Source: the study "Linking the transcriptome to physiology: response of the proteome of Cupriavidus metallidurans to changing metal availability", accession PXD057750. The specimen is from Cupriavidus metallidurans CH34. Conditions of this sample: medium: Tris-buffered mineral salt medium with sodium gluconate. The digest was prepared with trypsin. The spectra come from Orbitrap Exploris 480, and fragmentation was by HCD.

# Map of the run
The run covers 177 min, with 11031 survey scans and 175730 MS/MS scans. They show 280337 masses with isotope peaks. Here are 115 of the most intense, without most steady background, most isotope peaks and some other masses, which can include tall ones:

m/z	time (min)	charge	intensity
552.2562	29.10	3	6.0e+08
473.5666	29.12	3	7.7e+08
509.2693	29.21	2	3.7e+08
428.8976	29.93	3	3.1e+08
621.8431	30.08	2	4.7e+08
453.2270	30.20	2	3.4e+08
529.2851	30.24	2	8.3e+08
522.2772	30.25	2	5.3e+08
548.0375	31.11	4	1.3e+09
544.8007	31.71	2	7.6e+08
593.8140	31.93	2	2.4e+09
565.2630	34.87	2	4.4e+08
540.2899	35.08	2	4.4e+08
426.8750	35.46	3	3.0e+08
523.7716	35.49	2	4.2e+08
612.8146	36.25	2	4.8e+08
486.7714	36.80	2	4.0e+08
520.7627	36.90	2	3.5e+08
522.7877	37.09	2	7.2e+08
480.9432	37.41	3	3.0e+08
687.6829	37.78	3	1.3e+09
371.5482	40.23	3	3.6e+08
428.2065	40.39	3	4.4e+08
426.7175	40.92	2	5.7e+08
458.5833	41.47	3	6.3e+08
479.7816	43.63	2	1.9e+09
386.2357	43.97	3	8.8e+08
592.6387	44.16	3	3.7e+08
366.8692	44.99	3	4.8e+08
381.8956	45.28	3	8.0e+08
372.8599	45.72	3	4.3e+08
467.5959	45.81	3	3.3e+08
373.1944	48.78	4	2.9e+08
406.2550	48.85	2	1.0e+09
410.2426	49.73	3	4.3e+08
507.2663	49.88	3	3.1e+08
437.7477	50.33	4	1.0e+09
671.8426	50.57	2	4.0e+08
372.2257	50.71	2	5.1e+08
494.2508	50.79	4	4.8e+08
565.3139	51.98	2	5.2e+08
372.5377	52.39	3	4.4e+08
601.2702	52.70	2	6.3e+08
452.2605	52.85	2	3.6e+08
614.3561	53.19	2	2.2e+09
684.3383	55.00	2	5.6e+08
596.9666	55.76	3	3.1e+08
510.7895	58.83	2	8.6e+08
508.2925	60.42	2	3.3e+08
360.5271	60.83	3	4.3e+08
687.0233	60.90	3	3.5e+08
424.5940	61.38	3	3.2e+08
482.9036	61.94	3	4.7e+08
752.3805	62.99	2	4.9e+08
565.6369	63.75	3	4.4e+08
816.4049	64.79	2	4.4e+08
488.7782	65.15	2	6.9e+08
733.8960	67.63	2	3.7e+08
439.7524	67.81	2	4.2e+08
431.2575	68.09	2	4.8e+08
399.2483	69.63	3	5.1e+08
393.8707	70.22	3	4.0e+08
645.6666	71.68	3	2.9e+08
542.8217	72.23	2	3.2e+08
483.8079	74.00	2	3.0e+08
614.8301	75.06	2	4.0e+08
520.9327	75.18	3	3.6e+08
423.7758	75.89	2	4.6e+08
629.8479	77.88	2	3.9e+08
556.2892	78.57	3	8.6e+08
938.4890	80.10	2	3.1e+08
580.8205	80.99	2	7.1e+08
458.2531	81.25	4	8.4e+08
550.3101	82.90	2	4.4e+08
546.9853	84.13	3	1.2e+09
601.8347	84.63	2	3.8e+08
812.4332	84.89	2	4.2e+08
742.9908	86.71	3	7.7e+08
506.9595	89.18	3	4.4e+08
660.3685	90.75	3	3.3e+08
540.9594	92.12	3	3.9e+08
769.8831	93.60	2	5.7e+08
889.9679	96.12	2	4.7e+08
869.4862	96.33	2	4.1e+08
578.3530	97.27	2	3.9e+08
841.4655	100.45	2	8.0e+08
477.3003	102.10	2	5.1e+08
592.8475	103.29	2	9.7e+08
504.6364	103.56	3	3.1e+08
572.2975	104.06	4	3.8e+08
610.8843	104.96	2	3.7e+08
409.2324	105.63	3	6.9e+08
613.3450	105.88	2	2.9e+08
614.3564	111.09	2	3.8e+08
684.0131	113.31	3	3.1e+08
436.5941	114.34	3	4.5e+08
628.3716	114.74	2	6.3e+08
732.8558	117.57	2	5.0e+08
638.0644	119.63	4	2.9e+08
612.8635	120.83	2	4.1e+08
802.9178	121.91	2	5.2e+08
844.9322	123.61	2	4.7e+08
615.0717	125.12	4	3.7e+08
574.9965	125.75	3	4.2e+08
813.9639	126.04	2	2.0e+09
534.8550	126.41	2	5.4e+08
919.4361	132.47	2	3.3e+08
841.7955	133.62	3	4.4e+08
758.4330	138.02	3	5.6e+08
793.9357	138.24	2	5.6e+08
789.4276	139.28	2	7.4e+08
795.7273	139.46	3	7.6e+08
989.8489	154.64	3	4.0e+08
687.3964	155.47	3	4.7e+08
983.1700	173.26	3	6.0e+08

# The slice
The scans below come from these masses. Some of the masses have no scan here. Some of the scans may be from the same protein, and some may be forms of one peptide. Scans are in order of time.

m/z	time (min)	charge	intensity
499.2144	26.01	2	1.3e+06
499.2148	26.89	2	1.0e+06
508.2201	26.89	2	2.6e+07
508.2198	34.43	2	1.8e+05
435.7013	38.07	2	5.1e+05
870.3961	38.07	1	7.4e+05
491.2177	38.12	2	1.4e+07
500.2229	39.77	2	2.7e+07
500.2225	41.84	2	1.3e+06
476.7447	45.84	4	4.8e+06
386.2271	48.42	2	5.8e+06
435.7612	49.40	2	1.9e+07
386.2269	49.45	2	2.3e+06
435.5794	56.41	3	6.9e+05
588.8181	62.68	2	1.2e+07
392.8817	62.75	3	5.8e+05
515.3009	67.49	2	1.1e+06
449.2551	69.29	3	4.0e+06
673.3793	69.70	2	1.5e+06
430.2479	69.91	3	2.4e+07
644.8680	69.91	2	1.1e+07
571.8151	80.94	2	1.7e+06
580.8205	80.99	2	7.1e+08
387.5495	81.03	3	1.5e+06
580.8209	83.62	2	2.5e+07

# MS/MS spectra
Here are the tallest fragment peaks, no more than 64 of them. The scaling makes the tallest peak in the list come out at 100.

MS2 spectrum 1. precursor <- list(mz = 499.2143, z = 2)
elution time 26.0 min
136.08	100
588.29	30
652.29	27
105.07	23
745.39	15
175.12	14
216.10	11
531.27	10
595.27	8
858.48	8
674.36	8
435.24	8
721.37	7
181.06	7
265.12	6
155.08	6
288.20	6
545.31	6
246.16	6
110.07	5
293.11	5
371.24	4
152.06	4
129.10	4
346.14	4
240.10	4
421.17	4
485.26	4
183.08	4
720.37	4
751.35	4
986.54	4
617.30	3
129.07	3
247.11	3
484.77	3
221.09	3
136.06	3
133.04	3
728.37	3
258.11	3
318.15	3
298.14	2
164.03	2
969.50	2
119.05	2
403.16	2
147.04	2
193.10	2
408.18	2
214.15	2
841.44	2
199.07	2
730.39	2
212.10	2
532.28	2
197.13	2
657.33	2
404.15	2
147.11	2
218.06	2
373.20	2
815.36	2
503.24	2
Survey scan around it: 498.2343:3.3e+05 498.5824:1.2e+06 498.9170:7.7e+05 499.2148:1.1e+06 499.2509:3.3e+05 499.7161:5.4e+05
Possible identities:
1. [-18.0106]-EAYGC[+57.0215]M[+15.9949]IR [likely]
Interpreted peaks:
- 133.04: immonium C(cam)
- 136.08: immonium Y
- 155.08: a_2
- 175.12: y_1
- 183.08: b_2
- 193.10: int(YG-CO)
- 218.06: int(GC[+57.0215])
- 221.09: int(YG)
- 288.20: y_2
- 298.14: y_4^2+
- 318.15: a_3
- 346.14: b_3
- 371.24: y_3-CH4SO
- 403.16: b_4
- 408.18: y_6^2+
- 435.24: y_3
- 531.27: y_4-CH4SO
- 588.29: y_5-CH4SO
- 595.27: y_4
- 652.29: y_5
- 751.35: y_6-CH4SO
- 815.36: y_6

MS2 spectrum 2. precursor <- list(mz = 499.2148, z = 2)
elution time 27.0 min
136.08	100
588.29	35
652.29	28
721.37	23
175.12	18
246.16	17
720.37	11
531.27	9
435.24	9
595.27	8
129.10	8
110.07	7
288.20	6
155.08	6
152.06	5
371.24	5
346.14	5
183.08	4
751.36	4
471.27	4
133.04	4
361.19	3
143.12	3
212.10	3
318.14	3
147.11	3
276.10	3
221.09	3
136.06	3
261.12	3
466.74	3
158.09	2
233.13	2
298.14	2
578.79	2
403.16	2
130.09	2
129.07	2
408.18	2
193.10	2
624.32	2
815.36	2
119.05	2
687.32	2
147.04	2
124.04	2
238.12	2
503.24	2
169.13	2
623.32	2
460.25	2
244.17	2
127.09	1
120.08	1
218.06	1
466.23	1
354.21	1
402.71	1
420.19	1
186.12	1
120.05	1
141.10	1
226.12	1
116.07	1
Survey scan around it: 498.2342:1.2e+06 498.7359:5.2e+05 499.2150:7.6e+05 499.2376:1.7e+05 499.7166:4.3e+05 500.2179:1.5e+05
Possible identities:
1. [-18.0106]-EAYGC[+57.0215]M[+15.9949]IR [likely]
Interpreted peaks:
- 133.04: immonium C(cam)
- 136.08: immonium Y
- 155.08: a_2
- 158.09: y_1-NH3
- 175.12: y_1
- 183.08: b_2
- 193.10: int(YG-CO)
- 218.06: int(GC[+57.0215])
- 221.09: int(YG)
- 288.20: y_2
- 298.14: y_4^2+
- 318.14: a_3
- 346.14: b_3
- 371.24: y_3-CH4SO
- 403.16: b_4
- 408.18: y_6^2+
- 435.24: y_3
- 531.27: y_4-CH4SO
- 588.29: y_5-CH4SO
- 595.27: y_4
- 652.29: y_5
- 751.36: y_6-CH4SO
- 815.36: y_6

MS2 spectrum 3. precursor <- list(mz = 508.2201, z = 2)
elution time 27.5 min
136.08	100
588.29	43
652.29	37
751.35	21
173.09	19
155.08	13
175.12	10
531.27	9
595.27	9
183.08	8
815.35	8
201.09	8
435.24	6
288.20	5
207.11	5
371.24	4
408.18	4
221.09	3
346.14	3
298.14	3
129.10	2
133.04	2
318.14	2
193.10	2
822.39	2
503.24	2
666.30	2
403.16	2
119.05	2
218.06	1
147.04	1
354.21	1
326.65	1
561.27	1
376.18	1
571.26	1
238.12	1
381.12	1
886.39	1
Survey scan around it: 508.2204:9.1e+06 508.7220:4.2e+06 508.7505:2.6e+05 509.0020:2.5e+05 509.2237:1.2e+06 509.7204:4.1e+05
Possible identities:
1. EAYGC[+57.0215]M[+15.9949]IR [near certain]
Interpreted peaks:
- 133.04: immonium C(cam)
- 136.08: immonium Y
- 173.09: a_2
- 175.12: y_1
- 183.08: b_2-H2O
- 193.10: int(YG-CO)
- 201.09: b_2
- 218.06: int(GC[+57.0215])
- 221.09: int(YG)
- 288.20: y_2
- 298.14: y_4^2+
- 326.65: y_5^2+
- 346.14: b_3-H2O
- 371.24: y_3-CH4SO
- 376.18: y_6-CH4SO^2+
- 381.12: int(YGC[+57.0215])
- 403.16: b_4-H2O
- 408.18: y_6^2+
- 435.24: y_3
- 531.27: y_4-CH4SO
- 588.29: y_5-CH4SO
- 595.27: y_4
- 652.29: y_5
- 751.35: y_6-CH4SO
- 815.35: y_6
- 822.39: y_7-CH4SO
- 886.39: y_7

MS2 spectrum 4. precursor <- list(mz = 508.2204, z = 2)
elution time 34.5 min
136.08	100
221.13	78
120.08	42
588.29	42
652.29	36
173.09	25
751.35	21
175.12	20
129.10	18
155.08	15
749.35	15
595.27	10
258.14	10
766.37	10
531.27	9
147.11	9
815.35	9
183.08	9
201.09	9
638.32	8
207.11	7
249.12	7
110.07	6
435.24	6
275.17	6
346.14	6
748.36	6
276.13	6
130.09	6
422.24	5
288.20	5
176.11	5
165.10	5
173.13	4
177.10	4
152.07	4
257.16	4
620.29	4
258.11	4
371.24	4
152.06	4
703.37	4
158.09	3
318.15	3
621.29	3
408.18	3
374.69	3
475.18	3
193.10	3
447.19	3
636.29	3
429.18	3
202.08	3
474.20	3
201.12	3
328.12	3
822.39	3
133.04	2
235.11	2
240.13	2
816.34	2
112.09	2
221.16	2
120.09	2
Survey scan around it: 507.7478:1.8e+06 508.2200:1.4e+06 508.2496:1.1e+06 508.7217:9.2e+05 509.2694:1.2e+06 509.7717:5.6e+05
Same precursor as scan 3, but 7 min later. The peaks in common include that scan's b_2, y_1, y_2, y_3, y_4, y_5, y_6 and y_6^2+.
Possible identities:
1. EAYGC[+57.0215]M[+15.9949]IR [near certain]
Interpreted peaks:
- 112.09: immonium R-NH3
- 133.04: immonium C(cam)
- 136.08: immonium Y
- 158.09: y_1-NH3
- 173.09: a_2
- 175.12: y_1
- 183.08: b_2-H2O
- 201.09: b_2
- 288.20: y_2
- 346.14: b_3-H2O
- 371.24: y_3-CH4SO
- 408.18: y_6^2+
- 435.24: y_3
- 531.27: y_4-CH4SO
- 588.29: y_5-CH4SO
- 595.27: y_4
- 652.29: y_5
- 751.35: y_6-CH4SO
- 815.35: y_6
- 822.39: y_7-CH4SO

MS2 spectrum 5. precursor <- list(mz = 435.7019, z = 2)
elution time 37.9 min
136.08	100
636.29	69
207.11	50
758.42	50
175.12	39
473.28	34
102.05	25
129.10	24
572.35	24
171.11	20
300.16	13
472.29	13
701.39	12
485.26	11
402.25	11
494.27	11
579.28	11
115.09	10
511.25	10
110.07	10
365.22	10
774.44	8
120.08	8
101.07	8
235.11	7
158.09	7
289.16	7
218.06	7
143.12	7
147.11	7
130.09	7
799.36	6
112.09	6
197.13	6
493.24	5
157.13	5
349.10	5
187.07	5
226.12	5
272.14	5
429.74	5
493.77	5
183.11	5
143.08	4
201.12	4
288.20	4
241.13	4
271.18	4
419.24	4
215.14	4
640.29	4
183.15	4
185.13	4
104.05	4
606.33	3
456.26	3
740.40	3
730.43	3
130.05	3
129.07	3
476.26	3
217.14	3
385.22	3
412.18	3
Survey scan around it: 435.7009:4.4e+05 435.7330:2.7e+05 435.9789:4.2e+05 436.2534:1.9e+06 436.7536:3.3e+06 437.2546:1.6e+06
Possible identities:
1. AYGC[+57.0215]MIR [near certain]
Interpreted peaks:
- 104.05: immonium M
- 112.09: immonium R-NH3
- 136.08: immonium Y
- 158.09: y_1-NH3
- 175.12: y_1
- 207.11: a_2
- 235.11: b_2
- 271.18: y_2-NH3
- 288.20: y_2
- 349.10: int(GC[+57.0215]M)
- 419.24: y_3
- 579.28: y_4
- 636.29: y_5
- 799.36: y_6

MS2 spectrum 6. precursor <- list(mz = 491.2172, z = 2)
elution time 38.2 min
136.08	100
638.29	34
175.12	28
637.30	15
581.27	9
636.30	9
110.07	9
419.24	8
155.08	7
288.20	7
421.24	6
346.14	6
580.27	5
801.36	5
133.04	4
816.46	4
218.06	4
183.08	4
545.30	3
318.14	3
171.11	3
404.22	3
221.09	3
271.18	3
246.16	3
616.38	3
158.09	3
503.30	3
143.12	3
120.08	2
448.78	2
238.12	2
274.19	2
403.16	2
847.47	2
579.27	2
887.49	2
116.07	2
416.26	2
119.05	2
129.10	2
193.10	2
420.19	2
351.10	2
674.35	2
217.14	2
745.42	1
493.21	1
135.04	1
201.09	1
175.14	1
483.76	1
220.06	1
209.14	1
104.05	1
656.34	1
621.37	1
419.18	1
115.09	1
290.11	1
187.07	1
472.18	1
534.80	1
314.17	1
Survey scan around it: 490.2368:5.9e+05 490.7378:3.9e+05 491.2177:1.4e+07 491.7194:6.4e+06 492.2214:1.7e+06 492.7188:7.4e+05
Against scan 5, this peptide measures about 111.03 Da heavier. Recurring here: that scan's y_1, y_2, y_3, y_4 and y_5. Shifted by that mass: that scan's b_2 to 346.14 (b_3 here).
Possible identities:
1. [-18.0106]-EAYGC[+57.0215]MIR [likely]
Interpreted peaks:
- 104.05: immonium M
- 133.04: immonium C(cam)
- 136.08: immonium Y
- 155.08: a_2
- 158.09: y_1-NH3
- 175.12: y_1
- 183.08: b_2
- 193.10: int(YG-CO)
- 218.06: int(GC[+57.0215])
- 221.09: int(YG)
- 271.18: y_2-NH3
- 288.20: y_2
- 318.14: a_3
- 346.14: b_3
- 403.16: b_4
- 419.24: y_3
- 579.27: y_4
- 636.30: y_5

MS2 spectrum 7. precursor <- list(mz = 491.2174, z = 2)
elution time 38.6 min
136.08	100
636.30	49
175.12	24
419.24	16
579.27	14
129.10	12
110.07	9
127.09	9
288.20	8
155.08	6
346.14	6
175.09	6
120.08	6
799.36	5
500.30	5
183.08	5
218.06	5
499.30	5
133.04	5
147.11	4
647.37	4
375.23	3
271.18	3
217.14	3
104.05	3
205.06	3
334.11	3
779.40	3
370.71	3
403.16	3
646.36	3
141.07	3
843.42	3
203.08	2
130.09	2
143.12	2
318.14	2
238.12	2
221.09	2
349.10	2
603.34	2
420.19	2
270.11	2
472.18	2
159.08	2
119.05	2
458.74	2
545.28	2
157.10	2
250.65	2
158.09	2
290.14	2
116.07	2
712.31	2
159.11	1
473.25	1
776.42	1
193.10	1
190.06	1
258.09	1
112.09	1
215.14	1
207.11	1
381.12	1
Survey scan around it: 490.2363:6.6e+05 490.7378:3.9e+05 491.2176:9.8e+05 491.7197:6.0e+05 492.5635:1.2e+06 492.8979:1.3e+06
Relative to scan 5, this peptide measures about 111.03 Da heavier. The peaks in common include that scan's y_1, y_2, y_3, y_4, y_5 and y_6. Moved by the same mass: scan 5's b_2 to 346.14 (b_3 here).
Possible identities:
1. [-18.0106]-EAYGC[+57.0215]MIR [likely]
Interpreted peaks:
- 104.05: immonium M
- 112.09: immonium R-NH3
- 133.04: immonium C(cam)
- 136.08: immonium Y
- 155.08: a_2
- 158.09: y_1-NH3
- 175.12: y_1
- 183.08: b_2
- 190.06: int(GC[+57.0215]-CO)
- 193.10: int(YG-CO)
- 218.06: int(GC[+57.0215])
- 221.09: int(YG)
- 271.18: y_2-NH3
- 288.20: y_2
- 290.14: y_4^2+
- 318.14: a_3
- 346.14: b_3
- 349.10: int(GC[+57.0215]M)
- 381.12: int(YGC[+57.0215])
- 403.16: b_4
- 419.24: y_3
- 579.27: y_4
- 636.30: y_5
- 799.36: y_6

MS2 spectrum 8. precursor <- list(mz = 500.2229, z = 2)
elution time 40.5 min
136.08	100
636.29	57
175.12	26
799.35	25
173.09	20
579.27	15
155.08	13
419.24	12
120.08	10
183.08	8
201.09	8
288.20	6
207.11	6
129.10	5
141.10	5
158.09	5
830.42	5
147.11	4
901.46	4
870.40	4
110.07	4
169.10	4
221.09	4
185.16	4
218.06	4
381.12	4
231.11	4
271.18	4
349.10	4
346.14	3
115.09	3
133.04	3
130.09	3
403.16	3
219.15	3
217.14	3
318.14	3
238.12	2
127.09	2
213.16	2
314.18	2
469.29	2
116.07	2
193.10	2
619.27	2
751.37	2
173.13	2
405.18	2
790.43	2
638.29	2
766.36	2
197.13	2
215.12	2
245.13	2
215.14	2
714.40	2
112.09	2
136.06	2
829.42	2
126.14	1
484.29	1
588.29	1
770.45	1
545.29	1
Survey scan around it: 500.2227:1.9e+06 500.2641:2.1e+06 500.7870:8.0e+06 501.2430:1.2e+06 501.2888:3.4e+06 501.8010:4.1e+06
Relative to scan 3, this peptide measures about 15.99 Da lighter. Shared peaks include that scan's b_2, y_1 and y_2. Moved by the same mass: that scan's y_3 to 419.24, y_4 to 579.27, y_5 to 636.29, y_6 to 799.35, y_7 to 870.40.
Possible identities:
1. EAYGC[+57.0215]MIR [near certain]
Interpreted peaks:
- 112.09: immonium R-NH3
- 133.04: immonium C(cam)
- 136.08: immonium Y
- 158.09: y_1-NH3
- 173.09: a_2
- 175.12: y_1
- 183.08: b_2-H2O
- 193.10: int(YG-CO)
- 201.09: b_2
- 217.14: int(MI-CO)
- 218.06: int(GC[+57.0215])
- 221.09: int(YG)
- 245.13: int(MI)
- 271.18: y_2-NH3
- 288.20: y_2
- 346.14: b_3-H2O
- 349.10: int(GC[+57.0215]M)
- 381.12: int(YGC[+57.0215])
- 403.16: b_4-H2O
- 419.24: y_3
- 579.27: y_4
- 619.27: y_5-NH3
- 636.29: y_5
- 799.35: y_6
- 870.40: y_7

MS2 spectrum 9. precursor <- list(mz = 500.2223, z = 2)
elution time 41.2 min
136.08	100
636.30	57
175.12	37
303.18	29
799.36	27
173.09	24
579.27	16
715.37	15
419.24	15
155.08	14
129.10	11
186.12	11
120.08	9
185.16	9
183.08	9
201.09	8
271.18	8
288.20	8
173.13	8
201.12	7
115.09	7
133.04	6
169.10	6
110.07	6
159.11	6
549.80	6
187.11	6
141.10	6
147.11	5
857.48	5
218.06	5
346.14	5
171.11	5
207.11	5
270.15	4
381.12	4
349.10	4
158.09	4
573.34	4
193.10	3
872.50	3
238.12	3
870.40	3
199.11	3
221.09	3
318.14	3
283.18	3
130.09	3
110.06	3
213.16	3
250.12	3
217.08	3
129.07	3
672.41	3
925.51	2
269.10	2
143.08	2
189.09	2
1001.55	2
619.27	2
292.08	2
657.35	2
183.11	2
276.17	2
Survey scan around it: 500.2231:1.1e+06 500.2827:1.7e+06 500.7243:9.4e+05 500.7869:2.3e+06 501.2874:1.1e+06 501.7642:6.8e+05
Same precursor as scan 8. Recurring here: scan 8's b_2, y_1, y_2, y_3, y_4, y_5, y_6 and y_7.
Possible identities:
1. EAYGC[+57.0215]MIR [near certain]
Interpreted peaks:
- 133.04: immonium C(cam)
- 136.08: immonium Y
- 158.09: y_1-NH3
- 173.09: a_2
- 175.12: y_1
- 183.08: b_2-H2O
- 193.10: int(YG-CO)
- 201.09: b_2
- 218.06: int(GC[+57.0215])
- 221.09: int(YG)
- 271.18: y_2-NH3
- 288.20: y_2
- 292.08: int(C[+57.0215]M)
- 346.14: b_3-H2O
- 349.10: int(GC[+57.0215]M)
- 381.12: int(YGC[+57.0215])
- 419.24: y_3
- 579.27: y_4
- 619.27: y_5-NH3
- 636.30: y_5
- 799.36: y_6
- 870.40: y_7

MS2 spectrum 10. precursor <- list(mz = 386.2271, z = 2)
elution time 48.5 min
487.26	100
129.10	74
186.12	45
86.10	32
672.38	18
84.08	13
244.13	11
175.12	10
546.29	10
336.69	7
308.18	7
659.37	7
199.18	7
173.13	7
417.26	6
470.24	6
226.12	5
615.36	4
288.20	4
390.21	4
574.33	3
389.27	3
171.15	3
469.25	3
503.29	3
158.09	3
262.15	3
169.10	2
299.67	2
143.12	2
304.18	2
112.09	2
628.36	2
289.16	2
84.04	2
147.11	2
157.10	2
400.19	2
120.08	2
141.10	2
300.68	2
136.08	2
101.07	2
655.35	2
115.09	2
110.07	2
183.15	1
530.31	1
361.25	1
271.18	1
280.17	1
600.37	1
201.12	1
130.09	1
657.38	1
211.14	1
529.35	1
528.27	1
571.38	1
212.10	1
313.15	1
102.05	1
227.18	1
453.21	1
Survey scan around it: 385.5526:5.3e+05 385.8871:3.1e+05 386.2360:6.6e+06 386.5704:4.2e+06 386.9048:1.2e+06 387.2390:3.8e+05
Possible identities:
1. VGKPQSR [near certain]
Interpreted peaks:
- 84.04: immonium Q-NH3
- 84.08: immonium K-NH3
- 101.07: immonium Q
- 112.09: immonium R-NH3
- 129.10: a_2
- 157.10: b_2
- 158.09: y_1-NH3
- 175.12: y_1
- 186.12: int(GK)
- 226.12: int(PQ)
- 244.13: y_4^2+
- 262.15: y_2
- 299.67: y_5-NH3^2+
- 308.18: y_5^2+
- 313.15: int(PQS)
- 336.69: y_6^2+
- 390.21: y_3
- 469.25: y_4-H2O
- 470.24: y_4-NH3
- 487.26: y_4
- 615.36: y_5
- 655.35: y_6-NH3
- 672.38: y_6

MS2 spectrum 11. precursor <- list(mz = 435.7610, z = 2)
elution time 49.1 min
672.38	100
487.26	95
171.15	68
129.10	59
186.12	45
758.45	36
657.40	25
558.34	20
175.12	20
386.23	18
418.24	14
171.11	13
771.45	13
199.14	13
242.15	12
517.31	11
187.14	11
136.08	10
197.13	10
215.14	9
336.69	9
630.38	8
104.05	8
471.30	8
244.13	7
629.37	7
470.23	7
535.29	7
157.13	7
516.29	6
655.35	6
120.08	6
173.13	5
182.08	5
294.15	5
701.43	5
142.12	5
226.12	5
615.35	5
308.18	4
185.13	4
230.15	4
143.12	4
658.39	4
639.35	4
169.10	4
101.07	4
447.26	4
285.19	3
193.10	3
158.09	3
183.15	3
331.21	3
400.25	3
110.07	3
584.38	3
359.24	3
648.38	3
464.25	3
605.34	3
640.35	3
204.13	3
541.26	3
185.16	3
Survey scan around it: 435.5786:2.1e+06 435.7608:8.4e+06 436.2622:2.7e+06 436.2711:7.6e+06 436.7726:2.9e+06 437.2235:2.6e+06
Against scan 10, this peptide measures about 99.07 Da heavier. Recurring here: scan 10's y_1, y_4, y_4^2+, y_5, y_5^2+, y_6 and y_6^2+.
Possible identities:
1. VVGKPQSR [near certain]
Interpreted peaks:
- 101.07: immonium Q
- 158.09: y_1-NH3
- 171.15: a_2
- 175.12: y_1
- 186.12: int(GK)
- 199.14: b_2
- 226.12: int(PQ)
- 244.13: y_4^2+
- 285.19: int(VGK)
- 308.18: y_5^2+
- 336.69: y_6^2+
- 386.23: y_7^2+
- 470.23: y_4-NH3
- 487.26: y_4
- 615.35: y_5
- 655.35: y_6-NH3
- 672.38: y_6
- 771.45: y_7

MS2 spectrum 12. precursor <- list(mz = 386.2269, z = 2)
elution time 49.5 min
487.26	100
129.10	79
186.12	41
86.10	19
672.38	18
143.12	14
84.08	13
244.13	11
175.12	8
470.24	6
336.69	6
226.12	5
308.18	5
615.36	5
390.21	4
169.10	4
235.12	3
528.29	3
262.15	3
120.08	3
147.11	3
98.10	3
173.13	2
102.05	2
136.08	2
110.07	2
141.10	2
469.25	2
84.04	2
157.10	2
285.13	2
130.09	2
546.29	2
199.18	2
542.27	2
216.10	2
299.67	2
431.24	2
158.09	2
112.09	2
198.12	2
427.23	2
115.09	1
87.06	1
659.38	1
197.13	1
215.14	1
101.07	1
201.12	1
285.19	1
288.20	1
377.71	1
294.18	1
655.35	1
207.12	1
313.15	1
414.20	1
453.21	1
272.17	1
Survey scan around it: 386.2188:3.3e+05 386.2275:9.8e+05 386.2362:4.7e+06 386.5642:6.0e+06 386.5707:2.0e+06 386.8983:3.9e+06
Same precursor as scan 10. The peaks in common include scan 10's y_2, y_3, y_4, y_4^2+, y_5, y_5^2+, y_6 and y_6^2+.
Possible identities:
1. VGKPQSR [near certain]
Interpreted peaks:
- 84.04: immonium Q-NH3
- 84.08: immonium K-NH3
- 101.07: immonium Q
- 112.09: immonium R-NH3
- 129.10: a_2
- 157.10: b_2
- 158.09: y_1-NH3
- 175.12: y_1
- 186.12: int(GK)
- 198.12: int(PQ-CO)
- 216.10: int(QS)
- 226.12: int(PQ)
- 244.13: y_4^2+
- 262.15: y_2
- 285.19: b_3
- 299.67: y_5-NH3^2+
- 308.18: y_5^2+
- 313.15: int(PQS)
- 336.69: y_6^2+
- 377.71: parent-NH3^2+
- 390.21: y_3
- 469.25: y_4-H2O
- 470.24: y_4-NH3
- 487.26: y_4
- 615.36: y_5
- 655.35: y_6-NH3
- 672.38: y_6

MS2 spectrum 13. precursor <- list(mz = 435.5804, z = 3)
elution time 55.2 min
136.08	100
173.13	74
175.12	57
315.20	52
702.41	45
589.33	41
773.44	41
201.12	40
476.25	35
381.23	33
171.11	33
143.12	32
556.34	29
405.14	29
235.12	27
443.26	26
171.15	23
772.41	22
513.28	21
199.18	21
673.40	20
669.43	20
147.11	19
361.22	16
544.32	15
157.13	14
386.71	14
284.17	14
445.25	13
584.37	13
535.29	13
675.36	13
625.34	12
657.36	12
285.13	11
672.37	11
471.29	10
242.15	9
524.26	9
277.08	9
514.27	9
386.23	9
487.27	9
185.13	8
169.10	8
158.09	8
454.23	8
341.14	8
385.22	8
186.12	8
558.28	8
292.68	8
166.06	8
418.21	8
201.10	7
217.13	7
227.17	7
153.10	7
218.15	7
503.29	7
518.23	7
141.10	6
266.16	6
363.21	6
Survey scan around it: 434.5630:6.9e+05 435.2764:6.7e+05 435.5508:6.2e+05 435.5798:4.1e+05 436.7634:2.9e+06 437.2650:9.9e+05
Possible identities:
1. KVSDQVIAGLM[+15.9949]K [very likely]
Interpreted peaks:
- 147.11: y_1
- 315.20: b_3
- 471.29: y_5-CH4SO
- 535.29: y_5
- 558.28: b_5
- 657.36: b_6

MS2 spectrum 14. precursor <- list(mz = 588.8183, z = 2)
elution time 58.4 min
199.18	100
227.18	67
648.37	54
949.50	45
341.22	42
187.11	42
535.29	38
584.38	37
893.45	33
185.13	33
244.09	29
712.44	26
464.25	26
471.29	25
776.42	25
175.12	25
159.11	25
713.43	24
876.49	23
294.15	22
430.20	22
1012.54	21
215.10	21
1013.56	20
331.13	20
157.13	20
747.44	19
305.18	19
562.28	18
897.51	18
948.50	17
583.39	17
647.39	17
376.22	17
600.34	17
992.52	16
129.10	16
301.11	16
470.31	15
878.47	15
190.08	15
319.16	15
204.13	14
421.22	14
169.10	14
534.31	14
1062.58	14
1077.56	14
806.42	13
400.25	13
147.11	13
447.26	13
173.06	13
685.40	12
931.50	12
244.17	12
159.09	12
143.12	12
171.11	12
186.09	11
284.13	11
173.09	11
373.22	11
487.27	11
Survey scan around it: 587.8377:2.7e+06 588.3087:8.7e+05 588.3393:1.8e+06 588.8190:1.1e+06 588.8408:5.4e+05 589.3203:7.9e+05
Compared with scan 13, the neutral mass is about 128.10 Da lighter. Shared peaks include scan 13's y_1 and y_5. Shifted by that mass: that scan's b_3 to 187.11 (b_2 here), b_5 to 430.20 (b_4 here).
Possible identities:
1. VSDQVIAGLM[+15.9949]K [near certain]
Interpreted peaks:
- 129.10: y_1-H2O
- 147.11: y_1
- 159.11: a_2
- 169.10: b_2-H2O
- 187.11: b_2
- 284.13: b_3-H2O
- 294.15: y_2
- 331.13: int(SDQ)
- 341.22: int(QVI)
- 400.25: y_4-CH4SO
- 430.20: b_4
- 464.25: y_4
- 471.29: y_5-CH4SO
- 535.29: y_5
- 584.38: y_6-CH4SO
- 648.37: y_6
- 747.44: y_7
- 1013.56: y_10-CH4SO
- 1077.56: y_10
Likely co-fragmented peptide: ILATTLDAATGK (2+), giving y_2 204.13, b_2 227.18, y_3 305.18, y_4 376.22, y_5 447.26, y_6 562.28, y_10 948.50

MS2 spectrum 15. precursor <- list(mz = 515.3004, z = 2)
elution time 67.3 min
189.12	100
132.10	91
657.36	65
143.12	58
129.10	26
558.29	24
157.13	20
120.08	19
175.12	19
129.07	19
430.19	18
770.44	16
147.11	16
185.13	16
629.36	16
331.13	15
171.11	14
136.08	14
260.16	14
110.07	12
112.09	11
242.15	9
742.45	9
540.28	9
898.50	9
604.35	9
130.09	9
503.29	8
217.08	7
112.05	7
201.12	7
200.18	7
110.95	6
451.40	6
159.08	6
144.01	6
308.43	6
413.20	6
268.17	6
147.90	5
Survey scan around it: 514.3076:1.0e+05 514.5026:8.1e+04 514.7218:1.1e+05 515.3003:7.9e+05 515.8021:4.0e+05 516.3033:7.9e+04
Compared with scan 13, the neutral mass is about 275.13 Da lighter. Shared peaks include that scan's b_5 and b_6. Shifted by that mass: scan 13's y_5 to 260.16 (y_3 here).
Possible identities:
1. KVSDQVIAGL [near certain]
Interpreted peaks:
- 129.07: int(AG)
- 132.10: y_1
- 157.13: int(IA-CO)
- 171.11: y_2-H2O
- 185.13: int(IA)
- 189.12: y_2
- 200.18: a_2
- 242.15: y_3-H2O
- 260.16: y_3
- 331.13: int(SDQ)
- 413.20: b_4-NH3
- 430.19: int(VSDQ)
- 540.28: b_5-H2O
- 558.29: b_5
- 629.36: a_6
- 657.36: b_6
- 742.45: a_7
- 770.44: b_7
- 898.50: b_9

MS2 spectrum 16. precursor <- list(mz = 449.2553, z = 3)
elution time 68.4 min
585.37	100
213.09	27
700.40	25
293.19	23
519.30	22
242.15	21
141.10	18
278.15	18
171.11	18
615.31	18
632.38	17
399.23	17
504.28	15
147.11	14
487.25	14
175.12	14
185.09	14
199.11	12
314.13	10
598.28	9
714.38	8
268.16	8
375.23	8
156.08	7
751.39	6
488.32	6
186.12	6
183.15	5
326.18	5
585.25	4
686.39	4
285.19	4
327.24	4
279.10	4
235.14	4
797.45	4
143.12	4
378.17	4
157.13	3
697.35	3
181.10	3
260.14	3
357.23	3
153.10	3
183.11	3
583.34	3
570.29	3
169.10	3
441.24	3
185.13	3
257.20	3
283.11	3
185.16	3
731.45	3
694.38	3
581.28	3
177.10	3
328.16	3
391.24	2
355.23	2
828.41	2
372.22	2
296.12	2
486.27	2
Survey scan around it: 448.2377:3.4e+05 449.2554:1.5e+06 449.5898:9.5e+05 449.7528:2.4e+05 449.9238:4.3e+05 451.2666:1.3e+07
Possible identities:
1. [+57.0215]-KVSDQVIAGLMK [toss-up]
2. K[+57.0215]VSDQVIAGLMK [long shot]
Interpreted peaks for the leading candidate:
- 147.11: y_1
- 186.12: b_1
- 242.15: int(IAG)
- 257.20: a_2
- 260.14: y_2-H2O
- 268.16: b_2-NH3
- 278.15: y_2
- 285.19: b_2
- 355.23: int(IAGL)
- 372.22: b_3
- 391.24: y_3
- 441.24: b_8-NH3^2+
- 487.25: b_4
- 519.30: y_5
- 598.28: b_5-NH3
- 615.31: b_5
- 632.38: y_6
- 697.35: b_6-NH3
- 714.38: b_6
- 731.45: y_7

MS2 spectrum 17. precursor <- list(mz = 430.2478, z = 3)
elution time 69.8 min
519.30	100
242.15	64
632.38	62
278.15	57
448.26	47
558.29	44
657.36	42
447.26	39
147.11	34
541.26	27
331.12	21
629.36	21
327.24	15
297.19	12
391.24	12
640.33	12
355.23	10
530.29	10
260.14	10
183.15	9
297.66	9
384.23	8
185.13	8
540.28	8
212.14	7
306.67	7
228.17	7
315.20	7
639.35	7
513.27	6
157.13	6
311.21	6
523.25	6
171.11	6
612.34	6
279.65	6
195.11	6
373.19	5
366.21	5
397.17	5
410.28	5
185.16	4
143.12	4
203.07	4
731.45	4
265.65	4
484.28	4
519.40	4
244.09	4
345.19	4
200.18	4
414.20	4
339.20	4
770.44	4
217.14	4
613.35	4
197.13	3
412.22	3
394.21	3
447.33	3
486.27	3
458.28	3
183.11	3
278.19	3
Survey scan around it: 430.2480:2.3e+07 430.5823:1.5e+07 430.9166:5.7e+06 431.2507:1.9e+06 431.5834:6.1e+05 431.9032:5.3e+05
Against scan 13, this peptide measures about 16.00 Da lighter. Recurring here: scan 13's b_3, b_5, b_6 and y_1. Shifted by that mass: that scan's y_5 to 519.30.
Possible identities:
1. KVSDQVIAGLMK [near certain]
Interpreted peaks:
- 143.12: int(GL-CO)
- 147.11: y_1
- 157.13: int(IA-CO)
- 171.11: int(GL)
- 185.13: int(IA)
- 200.18: a_2
- 203.07: int(SD)
- 228.17: b_2
- 242.15: int(IAG)
- 244.09: int(DQ)
- 260.14: y_2-H2O
- 278.15: y_2
- 279.65: b_5^2+
- 297.19: b_3-H2O
- 315.20: b_3
- 331.12: int(SDQ)
- 355.23: int(IAGL)
- 373.19: int(AGLM)
- 391.24: y_3
- 412.22: b_4-H2O
- 448.26: y_4
- 519.30: y_5
- 530.29: a_5
- 540.28: b_5-H2O
- 541.26: b_5-NH3
- 558.29: b_5
- 629.36: a_6
- 632.38: y_6
- 639.35: b_6-H2O
- 640.33: b_6-NH3
- 657.36: b_6
- 731.45: y_7
- 770.44: b_7

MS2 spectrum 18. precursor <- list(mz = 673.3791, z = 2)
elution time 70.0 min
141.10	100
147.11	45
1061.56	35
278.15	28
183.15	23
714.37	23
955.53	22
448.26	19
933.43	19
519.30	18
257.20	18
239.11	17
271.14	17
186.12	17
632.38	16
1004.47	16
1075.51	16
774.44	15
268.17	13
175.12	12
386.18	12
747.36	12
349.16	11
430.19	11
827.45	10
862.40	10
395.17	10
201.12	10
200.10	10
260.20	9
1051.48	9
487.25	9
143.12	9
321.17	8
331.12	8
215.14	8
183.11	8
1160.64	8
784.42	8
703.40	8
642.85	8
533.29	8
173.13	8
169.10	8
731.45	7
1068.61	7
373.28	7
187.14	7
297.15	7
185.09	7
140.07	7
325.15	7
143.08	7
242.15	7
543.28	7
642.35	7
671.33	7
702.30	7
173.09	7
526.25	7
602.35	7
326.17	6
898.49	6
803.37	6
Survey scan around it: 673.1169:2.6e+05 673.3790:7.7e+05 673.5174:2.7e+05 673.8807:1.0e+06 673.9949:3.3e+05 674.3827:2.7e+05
Relative to scan 17, this peptide measures about 57.02 Da heavier. The peaks in common include scan 17's y_1, y_2, y_4, y_5, y_6 and y_7. Moved by the same mass: that scan's b_6 to 714.37, b_7 to 827.45.
Possible identities:
1. K[+57.0215]VSDQVIAGLMK [likely]
2. [+57.0215]-KVSDQVIAGLMK [long shot]
Interpreted peaks for the leading candidate:
- 147.11: y_1
- 242.15: int(IAG)
- 257.20: a_2
- 268.17: b_2-NH3
- 278.15: y_2
- 331.12: int(SDQ)
- 430.19: int(VSDQ)
- 448.26: y_4
- 487.25: b_4
- 519.30: y_5
- 632.38: y_6
- 714.37: b_6
- 731.45: y_7
- 827.45: b_7
- 898.49: b_8
- 955.53: b_9
- 1061.56: y_10
- 1068.61: b_10
- 1160.64: y_11

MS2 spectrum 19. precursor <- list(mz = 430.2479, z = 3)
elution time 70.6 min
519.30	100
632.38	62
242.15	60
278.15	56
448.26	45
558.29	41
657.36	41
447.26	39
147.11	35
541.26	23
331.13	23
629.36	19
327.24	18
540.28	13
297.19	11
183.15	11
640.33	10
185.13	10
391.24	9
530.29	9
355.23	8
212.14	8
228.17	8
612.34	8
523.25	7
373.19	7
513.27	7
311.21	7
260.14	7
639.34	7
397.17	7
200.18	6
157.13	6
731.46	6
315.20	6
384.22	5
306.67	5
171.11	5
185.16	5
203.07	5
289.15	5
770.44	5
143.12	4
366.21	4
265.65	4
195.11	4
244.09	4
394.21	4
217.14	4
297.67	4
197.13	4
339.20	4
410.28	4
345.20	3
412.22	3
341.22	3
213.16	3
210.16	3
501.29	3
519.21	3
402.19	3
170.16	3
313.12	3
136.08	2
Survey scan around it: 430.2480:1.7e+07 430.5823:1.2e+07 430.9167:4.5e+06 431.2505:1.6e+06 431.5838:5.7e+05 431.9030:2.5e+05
Same precursor as scan 17. Shared peaks include that scan's b_6, b_7, y_1, y_2, y_3, y_4, y_5 and y_6.
Possible identities:
1. KVSDQVIAGLMK [near certain]
Interpreted peaks:
- 143.12: int(GL-CO)
- 147.11: y_1
- 157.13: int(IA-CO)
- 171.11: int(GL)
- 185.13: int(IA)
- 185.16: int(VI-CO)
- 200.18: a_2
- 203.07: int(SD)
- 210.16: b_2-H2O
- 213.16: int(VI)
- 228.17: b_2
- 242.15: int(IAG)
- 244.09: int(DQ)
- 260.14: y_2-H2O
- 278.15: y_2
- 297.19: b_3-H2O
- 313.12: int(SDQ-H2O)
- 315.20: b_3
- 331.13: int(SDQ)
- 341.22: int(QVI)
- 355.23: int(IAGL)
- 373.19: int(AGLM)
- 391.24: y_3
- 412.22: b_4-H2O
- 448.26: y_4
- 519.30: y_5
- 530.29: a_5
- 540.28: b_5-H2O
- 541.26: b_5-NH3
- 558.29: b_5
- 629.36: a_6
- 632.38: y_6
- 639.34: b_6-H2O
- 640.33: b_6-NH3
- 657.36: b_6
- 770.44: b_7

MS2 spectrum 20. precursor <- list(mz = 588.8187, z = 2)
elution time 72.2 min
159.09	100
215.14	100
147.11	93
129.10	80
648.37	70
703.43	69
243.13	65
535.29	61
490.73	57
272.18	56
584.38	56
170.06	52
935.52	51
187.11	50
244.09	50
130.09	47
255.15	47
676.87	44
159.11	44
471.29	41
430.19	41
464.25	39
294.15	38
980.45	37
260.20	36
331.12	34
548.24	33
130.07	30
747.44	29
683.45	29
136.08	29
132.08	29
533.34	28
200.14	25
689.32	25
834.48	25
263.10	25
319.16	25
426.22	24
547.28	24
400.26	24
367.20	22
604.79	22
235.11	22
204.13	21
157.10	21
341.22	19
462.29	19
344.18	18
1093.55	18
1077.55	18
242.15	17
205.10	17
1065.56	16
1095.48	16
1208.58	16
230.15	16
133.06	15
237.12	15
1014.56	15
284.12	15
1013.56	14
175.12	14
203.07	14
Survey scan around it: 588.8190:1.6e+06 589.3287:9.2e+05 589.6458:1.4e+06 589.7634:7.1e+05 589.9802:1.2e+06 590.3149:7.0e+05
The same precursor as scan 14, but 14 min later. The peaks in common include that scan's b_4, y_1, y_2, y_4, y_5, y_6, y_7 and y_10.
Possible identities:
1. VSDQVIAGLM[+15.9949]K [near certain]
Interpreted peaks:
- 129.10: y_1-H2O
- 130.09: y_1-NH3
- 147.11: y_1
- 159.11: a_2
- 187.11: b_2
- 230.15: y_2-CH4SO
- 242.15: int(IAG)
- 284.12: b_3-H2O
- 294.15: y_2
- 331.12: int(SDQ)
- 341.22: int(QVI)
- 430.19: b_4
- 464.25: y_4
- 471.29: y_5-CH4SO
- 535.29: y_5
- 584.38: y_6-CH4SO
- 648.37: y_6
- 683.45: y_7-CH4SO
- 747.44: y_7
- 1013.56: y_10-CH4SO
- 1014.56: y_10-CH4SO iso1
- 1077.55: y_10

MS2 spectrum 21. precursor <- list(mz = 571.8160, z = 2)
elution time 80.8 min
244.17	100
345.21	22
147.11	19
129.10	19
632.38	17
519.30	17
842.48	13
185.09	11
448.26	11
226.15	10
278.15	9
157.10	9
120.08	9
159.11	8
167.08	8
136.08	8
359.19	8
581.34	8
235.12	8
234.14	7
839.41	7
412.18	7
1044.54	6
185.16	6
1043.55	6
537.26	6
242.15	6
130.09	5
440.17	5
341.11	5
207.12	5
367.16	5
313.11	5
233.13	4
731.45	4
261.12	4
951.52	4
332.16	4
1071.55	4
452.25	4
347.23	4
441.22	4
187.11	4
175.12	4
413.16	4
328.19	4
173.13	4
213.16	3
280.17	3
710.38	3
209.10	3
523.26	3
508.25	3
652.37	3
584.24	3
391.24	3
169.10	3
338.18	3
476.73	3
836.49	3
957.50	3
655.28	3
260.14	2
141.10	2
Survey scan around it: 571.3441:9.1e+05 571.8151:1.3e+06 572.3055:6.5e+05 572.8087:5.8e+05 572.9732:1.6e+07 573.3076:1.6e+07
Compared with scan 14, this peptide measures about 34.00 Da lighter. Recurring here: scan 14's b_2 and y_1. Moved by the same mass: scan 14's y_10 to 1043.55.
Possible identities:
1. VSD[-18.0106]QVIAGLMK [likely]
2. VS[-18.0106]DQVIAGLMK [long shot]
Interpreted peaks for the leading candidate:
- 129.10: y_1-H2O
- 130.09: y_1-NH3
- 147.11: y_1
- 159.11: a_2
- 169.10: b_2-H2O
- 187.11: b_2
- 242.15: int(IAG)
- 260.14: y_2-H2O
- 261.12: y_2-NH3
- 278.15: y_2
- 313.11: int(SD[-18.0106]Q)
- 391.24: y_3
- 412.18: b_4
- 448.26: y_4
- 519.30: y_5
- 632.38: y_6
- 731.45: y_7
- 842.48: y_8-NH3
- 1043.55: y_10

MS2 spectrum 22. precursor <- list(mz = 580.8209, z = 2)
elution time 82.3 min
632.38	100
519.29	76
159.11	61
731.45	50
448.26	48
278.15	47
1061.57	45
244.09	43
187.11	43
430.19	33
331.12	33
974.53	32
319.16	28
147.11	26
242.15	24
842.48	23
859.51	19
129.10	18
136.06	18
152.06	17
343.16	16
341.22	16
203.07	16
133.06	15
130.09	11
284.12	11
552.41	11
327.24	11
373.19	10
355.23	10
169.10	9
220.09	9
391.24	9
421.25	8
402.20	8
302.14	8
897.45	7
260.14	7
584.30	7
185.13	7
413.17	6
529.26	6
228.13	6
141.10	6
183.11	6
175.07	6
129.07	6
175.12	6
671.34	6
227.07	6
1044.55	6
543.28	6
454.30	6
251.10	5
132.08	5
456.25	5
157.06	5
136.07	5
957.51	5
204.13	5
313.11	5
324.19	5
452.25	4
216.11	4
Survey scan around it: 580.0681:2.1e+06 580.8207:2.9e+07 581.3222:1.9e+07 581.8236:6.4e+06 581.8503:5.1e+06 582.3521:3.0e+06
Relative to scan 14, this peptide measures about 15.99 Da lighter. Recurring here: scan 14's b_2, b_4 and y_1. Shifted by that mass: scan 14's y_2 to 278.15, y_4 to 448.26, y_5 to 519.29, y_6 to 632.38, y_7 to 731.45.
Possible identities:
1. VSDQVIAGLMK [near certain]
Interpreted peaks:
- 129.07: int(AG)
- 129.10: y_1-H2O
- 130.09: y_1-NH3
- 147.11: y_1
- 159.11: a_2
- 169.10: b_2-H2O
- 175.07: int(SD-CO)
- 185.13: int(IA)
- 187.11: b_2
- 203.07: int(SD)
- 228.13: int(QV)
- 242.15: int(IAG)
- 244.09: int(DQ)
- 260.14: y_2-H2O
- 278.15: y_2
- 284.12: b_3-H2O
- 302.14: b_3
- 313.11: int(SDQ-H2O)
- 331.12: int(SDQ)
- 341.22: int(QVI)
- 343.16: int(DQV)
- 355.23: int(IAGL)
- 373.19: int(AGLM)
- 391.24: y_3
- 402.20: a_4
- 413.17: b_4-NH3
- 430.19: b_4
- 448.26: y_4
- 456.25: int(DQVI)
- 519.29: y_5
- 529.26: b_5
- 632.38: y_6
- 731.45: y_7
- 842.48: y_8-NH3
- 859.51: y_8
- 957.51: y_9-NH3
- 974.53: y_9
- 1044.55: y_10-NH3
- 1061.57: y_10

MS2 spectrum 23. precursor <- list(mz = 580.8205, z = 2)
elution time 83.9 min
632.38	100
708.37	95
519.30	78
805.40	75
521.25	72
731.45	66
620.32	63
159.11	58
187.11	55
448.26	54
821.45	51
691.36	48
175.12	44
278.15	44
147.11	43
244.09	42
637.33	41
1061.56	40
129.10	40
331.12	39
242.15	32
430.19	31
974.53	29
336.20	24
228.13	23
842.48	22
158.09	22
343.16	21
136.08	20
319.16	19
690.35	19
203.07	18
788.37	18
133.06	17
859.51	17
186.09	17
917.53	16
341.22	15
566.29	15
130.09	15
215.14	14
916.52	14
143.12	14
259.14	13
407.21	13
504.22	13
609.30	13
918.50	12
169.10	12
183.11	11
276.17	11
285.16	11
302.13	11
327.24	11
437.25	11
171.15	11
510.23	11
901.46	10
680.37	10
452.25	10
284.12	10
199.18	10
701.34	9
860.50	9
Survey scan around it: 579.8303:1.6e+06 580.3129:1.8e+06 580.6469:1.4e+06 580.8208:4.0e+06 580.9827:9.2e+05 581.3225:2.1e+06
The same precursor as scan 22, but 2 min later. The peaks in common include scan 22's y_2, y_4, y_5, y_6, y_7, y_8, y_9 and y_10.
Possible identities:
1. VSDQVIAGLMK [near certain]
Interpreted peaks:
- 129.10: y_1-H2O
- 130.09: y_1-NH3
- 147.11: y_1
- 159.11: a_2
- 169.10: b_2-H2O
- 187.11: b_2
- 242.15: int(IAG)
- 278.15: y_2
- 284.12: b_3-H2O
- 302.13: b_3
- 331.12: int(SDQ)
- 341.22: int(QVI)
- 343.16: int(DQV)
- 430.19: b_4
- 448.26: y_4
- 519.30: y_5
- 632.38: y_6
- 731.45: y_7
- 842.48: y_8-NH3
- 859.51: y_8
- 974.53: y_9
- 1061.56: y_10
Likely co-fragmented peptide: VVHTEAALLNAVNMTR (3+), giving y_1 175.12, y_2 276.17, b_3 336.20, y_3 407.21, b_4 437.25, y_4 521.25, y_5 620.32, b_6 637.33, y_6 691.36, b_7 708.37, y_7 805.40, b_8 821.45

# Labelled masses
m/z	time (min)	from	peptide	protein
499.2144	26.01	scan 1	[-18.0106]-EAYGC[+57.0215]M[+15.9949]IR (uncertain)	gltI, if the peptide is right
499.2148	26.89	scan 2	[-18.0106]-EAYGC[+57.0215]M[+15.9949]IR (uncertain)	gltI, if the peptide is right
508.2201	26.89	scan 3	EAYGC[+57.0215]M[+15.9949]IR	gltI
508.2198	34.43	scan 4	EAYGC[+57.0215]M[+15.9949]IR	gltI
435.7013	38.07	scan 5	AYGC[+57.0215]MIR	gltI
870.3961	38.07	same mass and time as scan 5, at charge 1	AYGC[+57.0215]MIR	gltI
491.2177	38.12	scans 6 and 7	[-18.0106]-EAYGC[+57.0215]MIR (uncertain)	gltI, if the peptide is right
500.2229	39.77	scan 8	EAYGC[+57.0215]MIR	gltI
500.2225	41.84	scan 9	EAYGC[+57.0215]MIR	gltI
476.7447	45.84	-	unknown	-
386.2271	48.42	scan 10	VGKPQSR	gltI
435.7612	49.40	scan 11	VVGKPQSR	gltI
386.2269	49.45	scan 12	VGKPQSR	gltI
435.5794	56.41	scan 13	KVSDQVIAGLM[+15.9949]K	gltI
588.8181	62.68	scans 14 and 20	VSDQVIAGLM[+15.9949]K	gltI
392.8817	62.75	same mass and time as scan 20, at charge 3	VSDQVIAGLM[+15.9949]K	gltI
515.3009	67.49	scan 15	KVSDQVIAGL	gltI
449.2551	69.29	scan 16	[+57.0215]-KVSDQVIAGLMK (site uncertain)	gltI
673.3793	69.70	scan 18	K[+57.0215]VSDQVIAGLMK (site uncertain)	gltI
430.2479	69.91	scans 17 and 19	KVSDQVIAGLMK	gltI
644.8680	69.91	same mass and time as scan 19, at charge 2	KVSDQVIAGLMK	gltI
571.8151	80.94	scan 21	VSD[-18.0106]QVIAGLMK (site uncertain)	gltI
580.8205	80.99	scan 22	VSDQVIAGLMK	gltI
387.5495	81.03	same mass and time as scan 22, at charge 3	VSDQVIAGLMK	gltI
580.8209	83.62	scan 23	VSDQVIAGLMK	gltI

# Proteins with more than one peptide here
- Scans 3, 4, 5, 8, 9, 10, 11, 12, 13, 14, 15, 16, 17, 18, 19, 20, 21, 22 and 23: 7 peptides of Glutamate and aspartate transporter subunit periplasmic-binding component of ABC superfamily (gltI, Q1LRE1). These scans cover residues 221-236 and 244-255 of its 299 residues. Scans 1, 2, 6 and 7 may belong here too.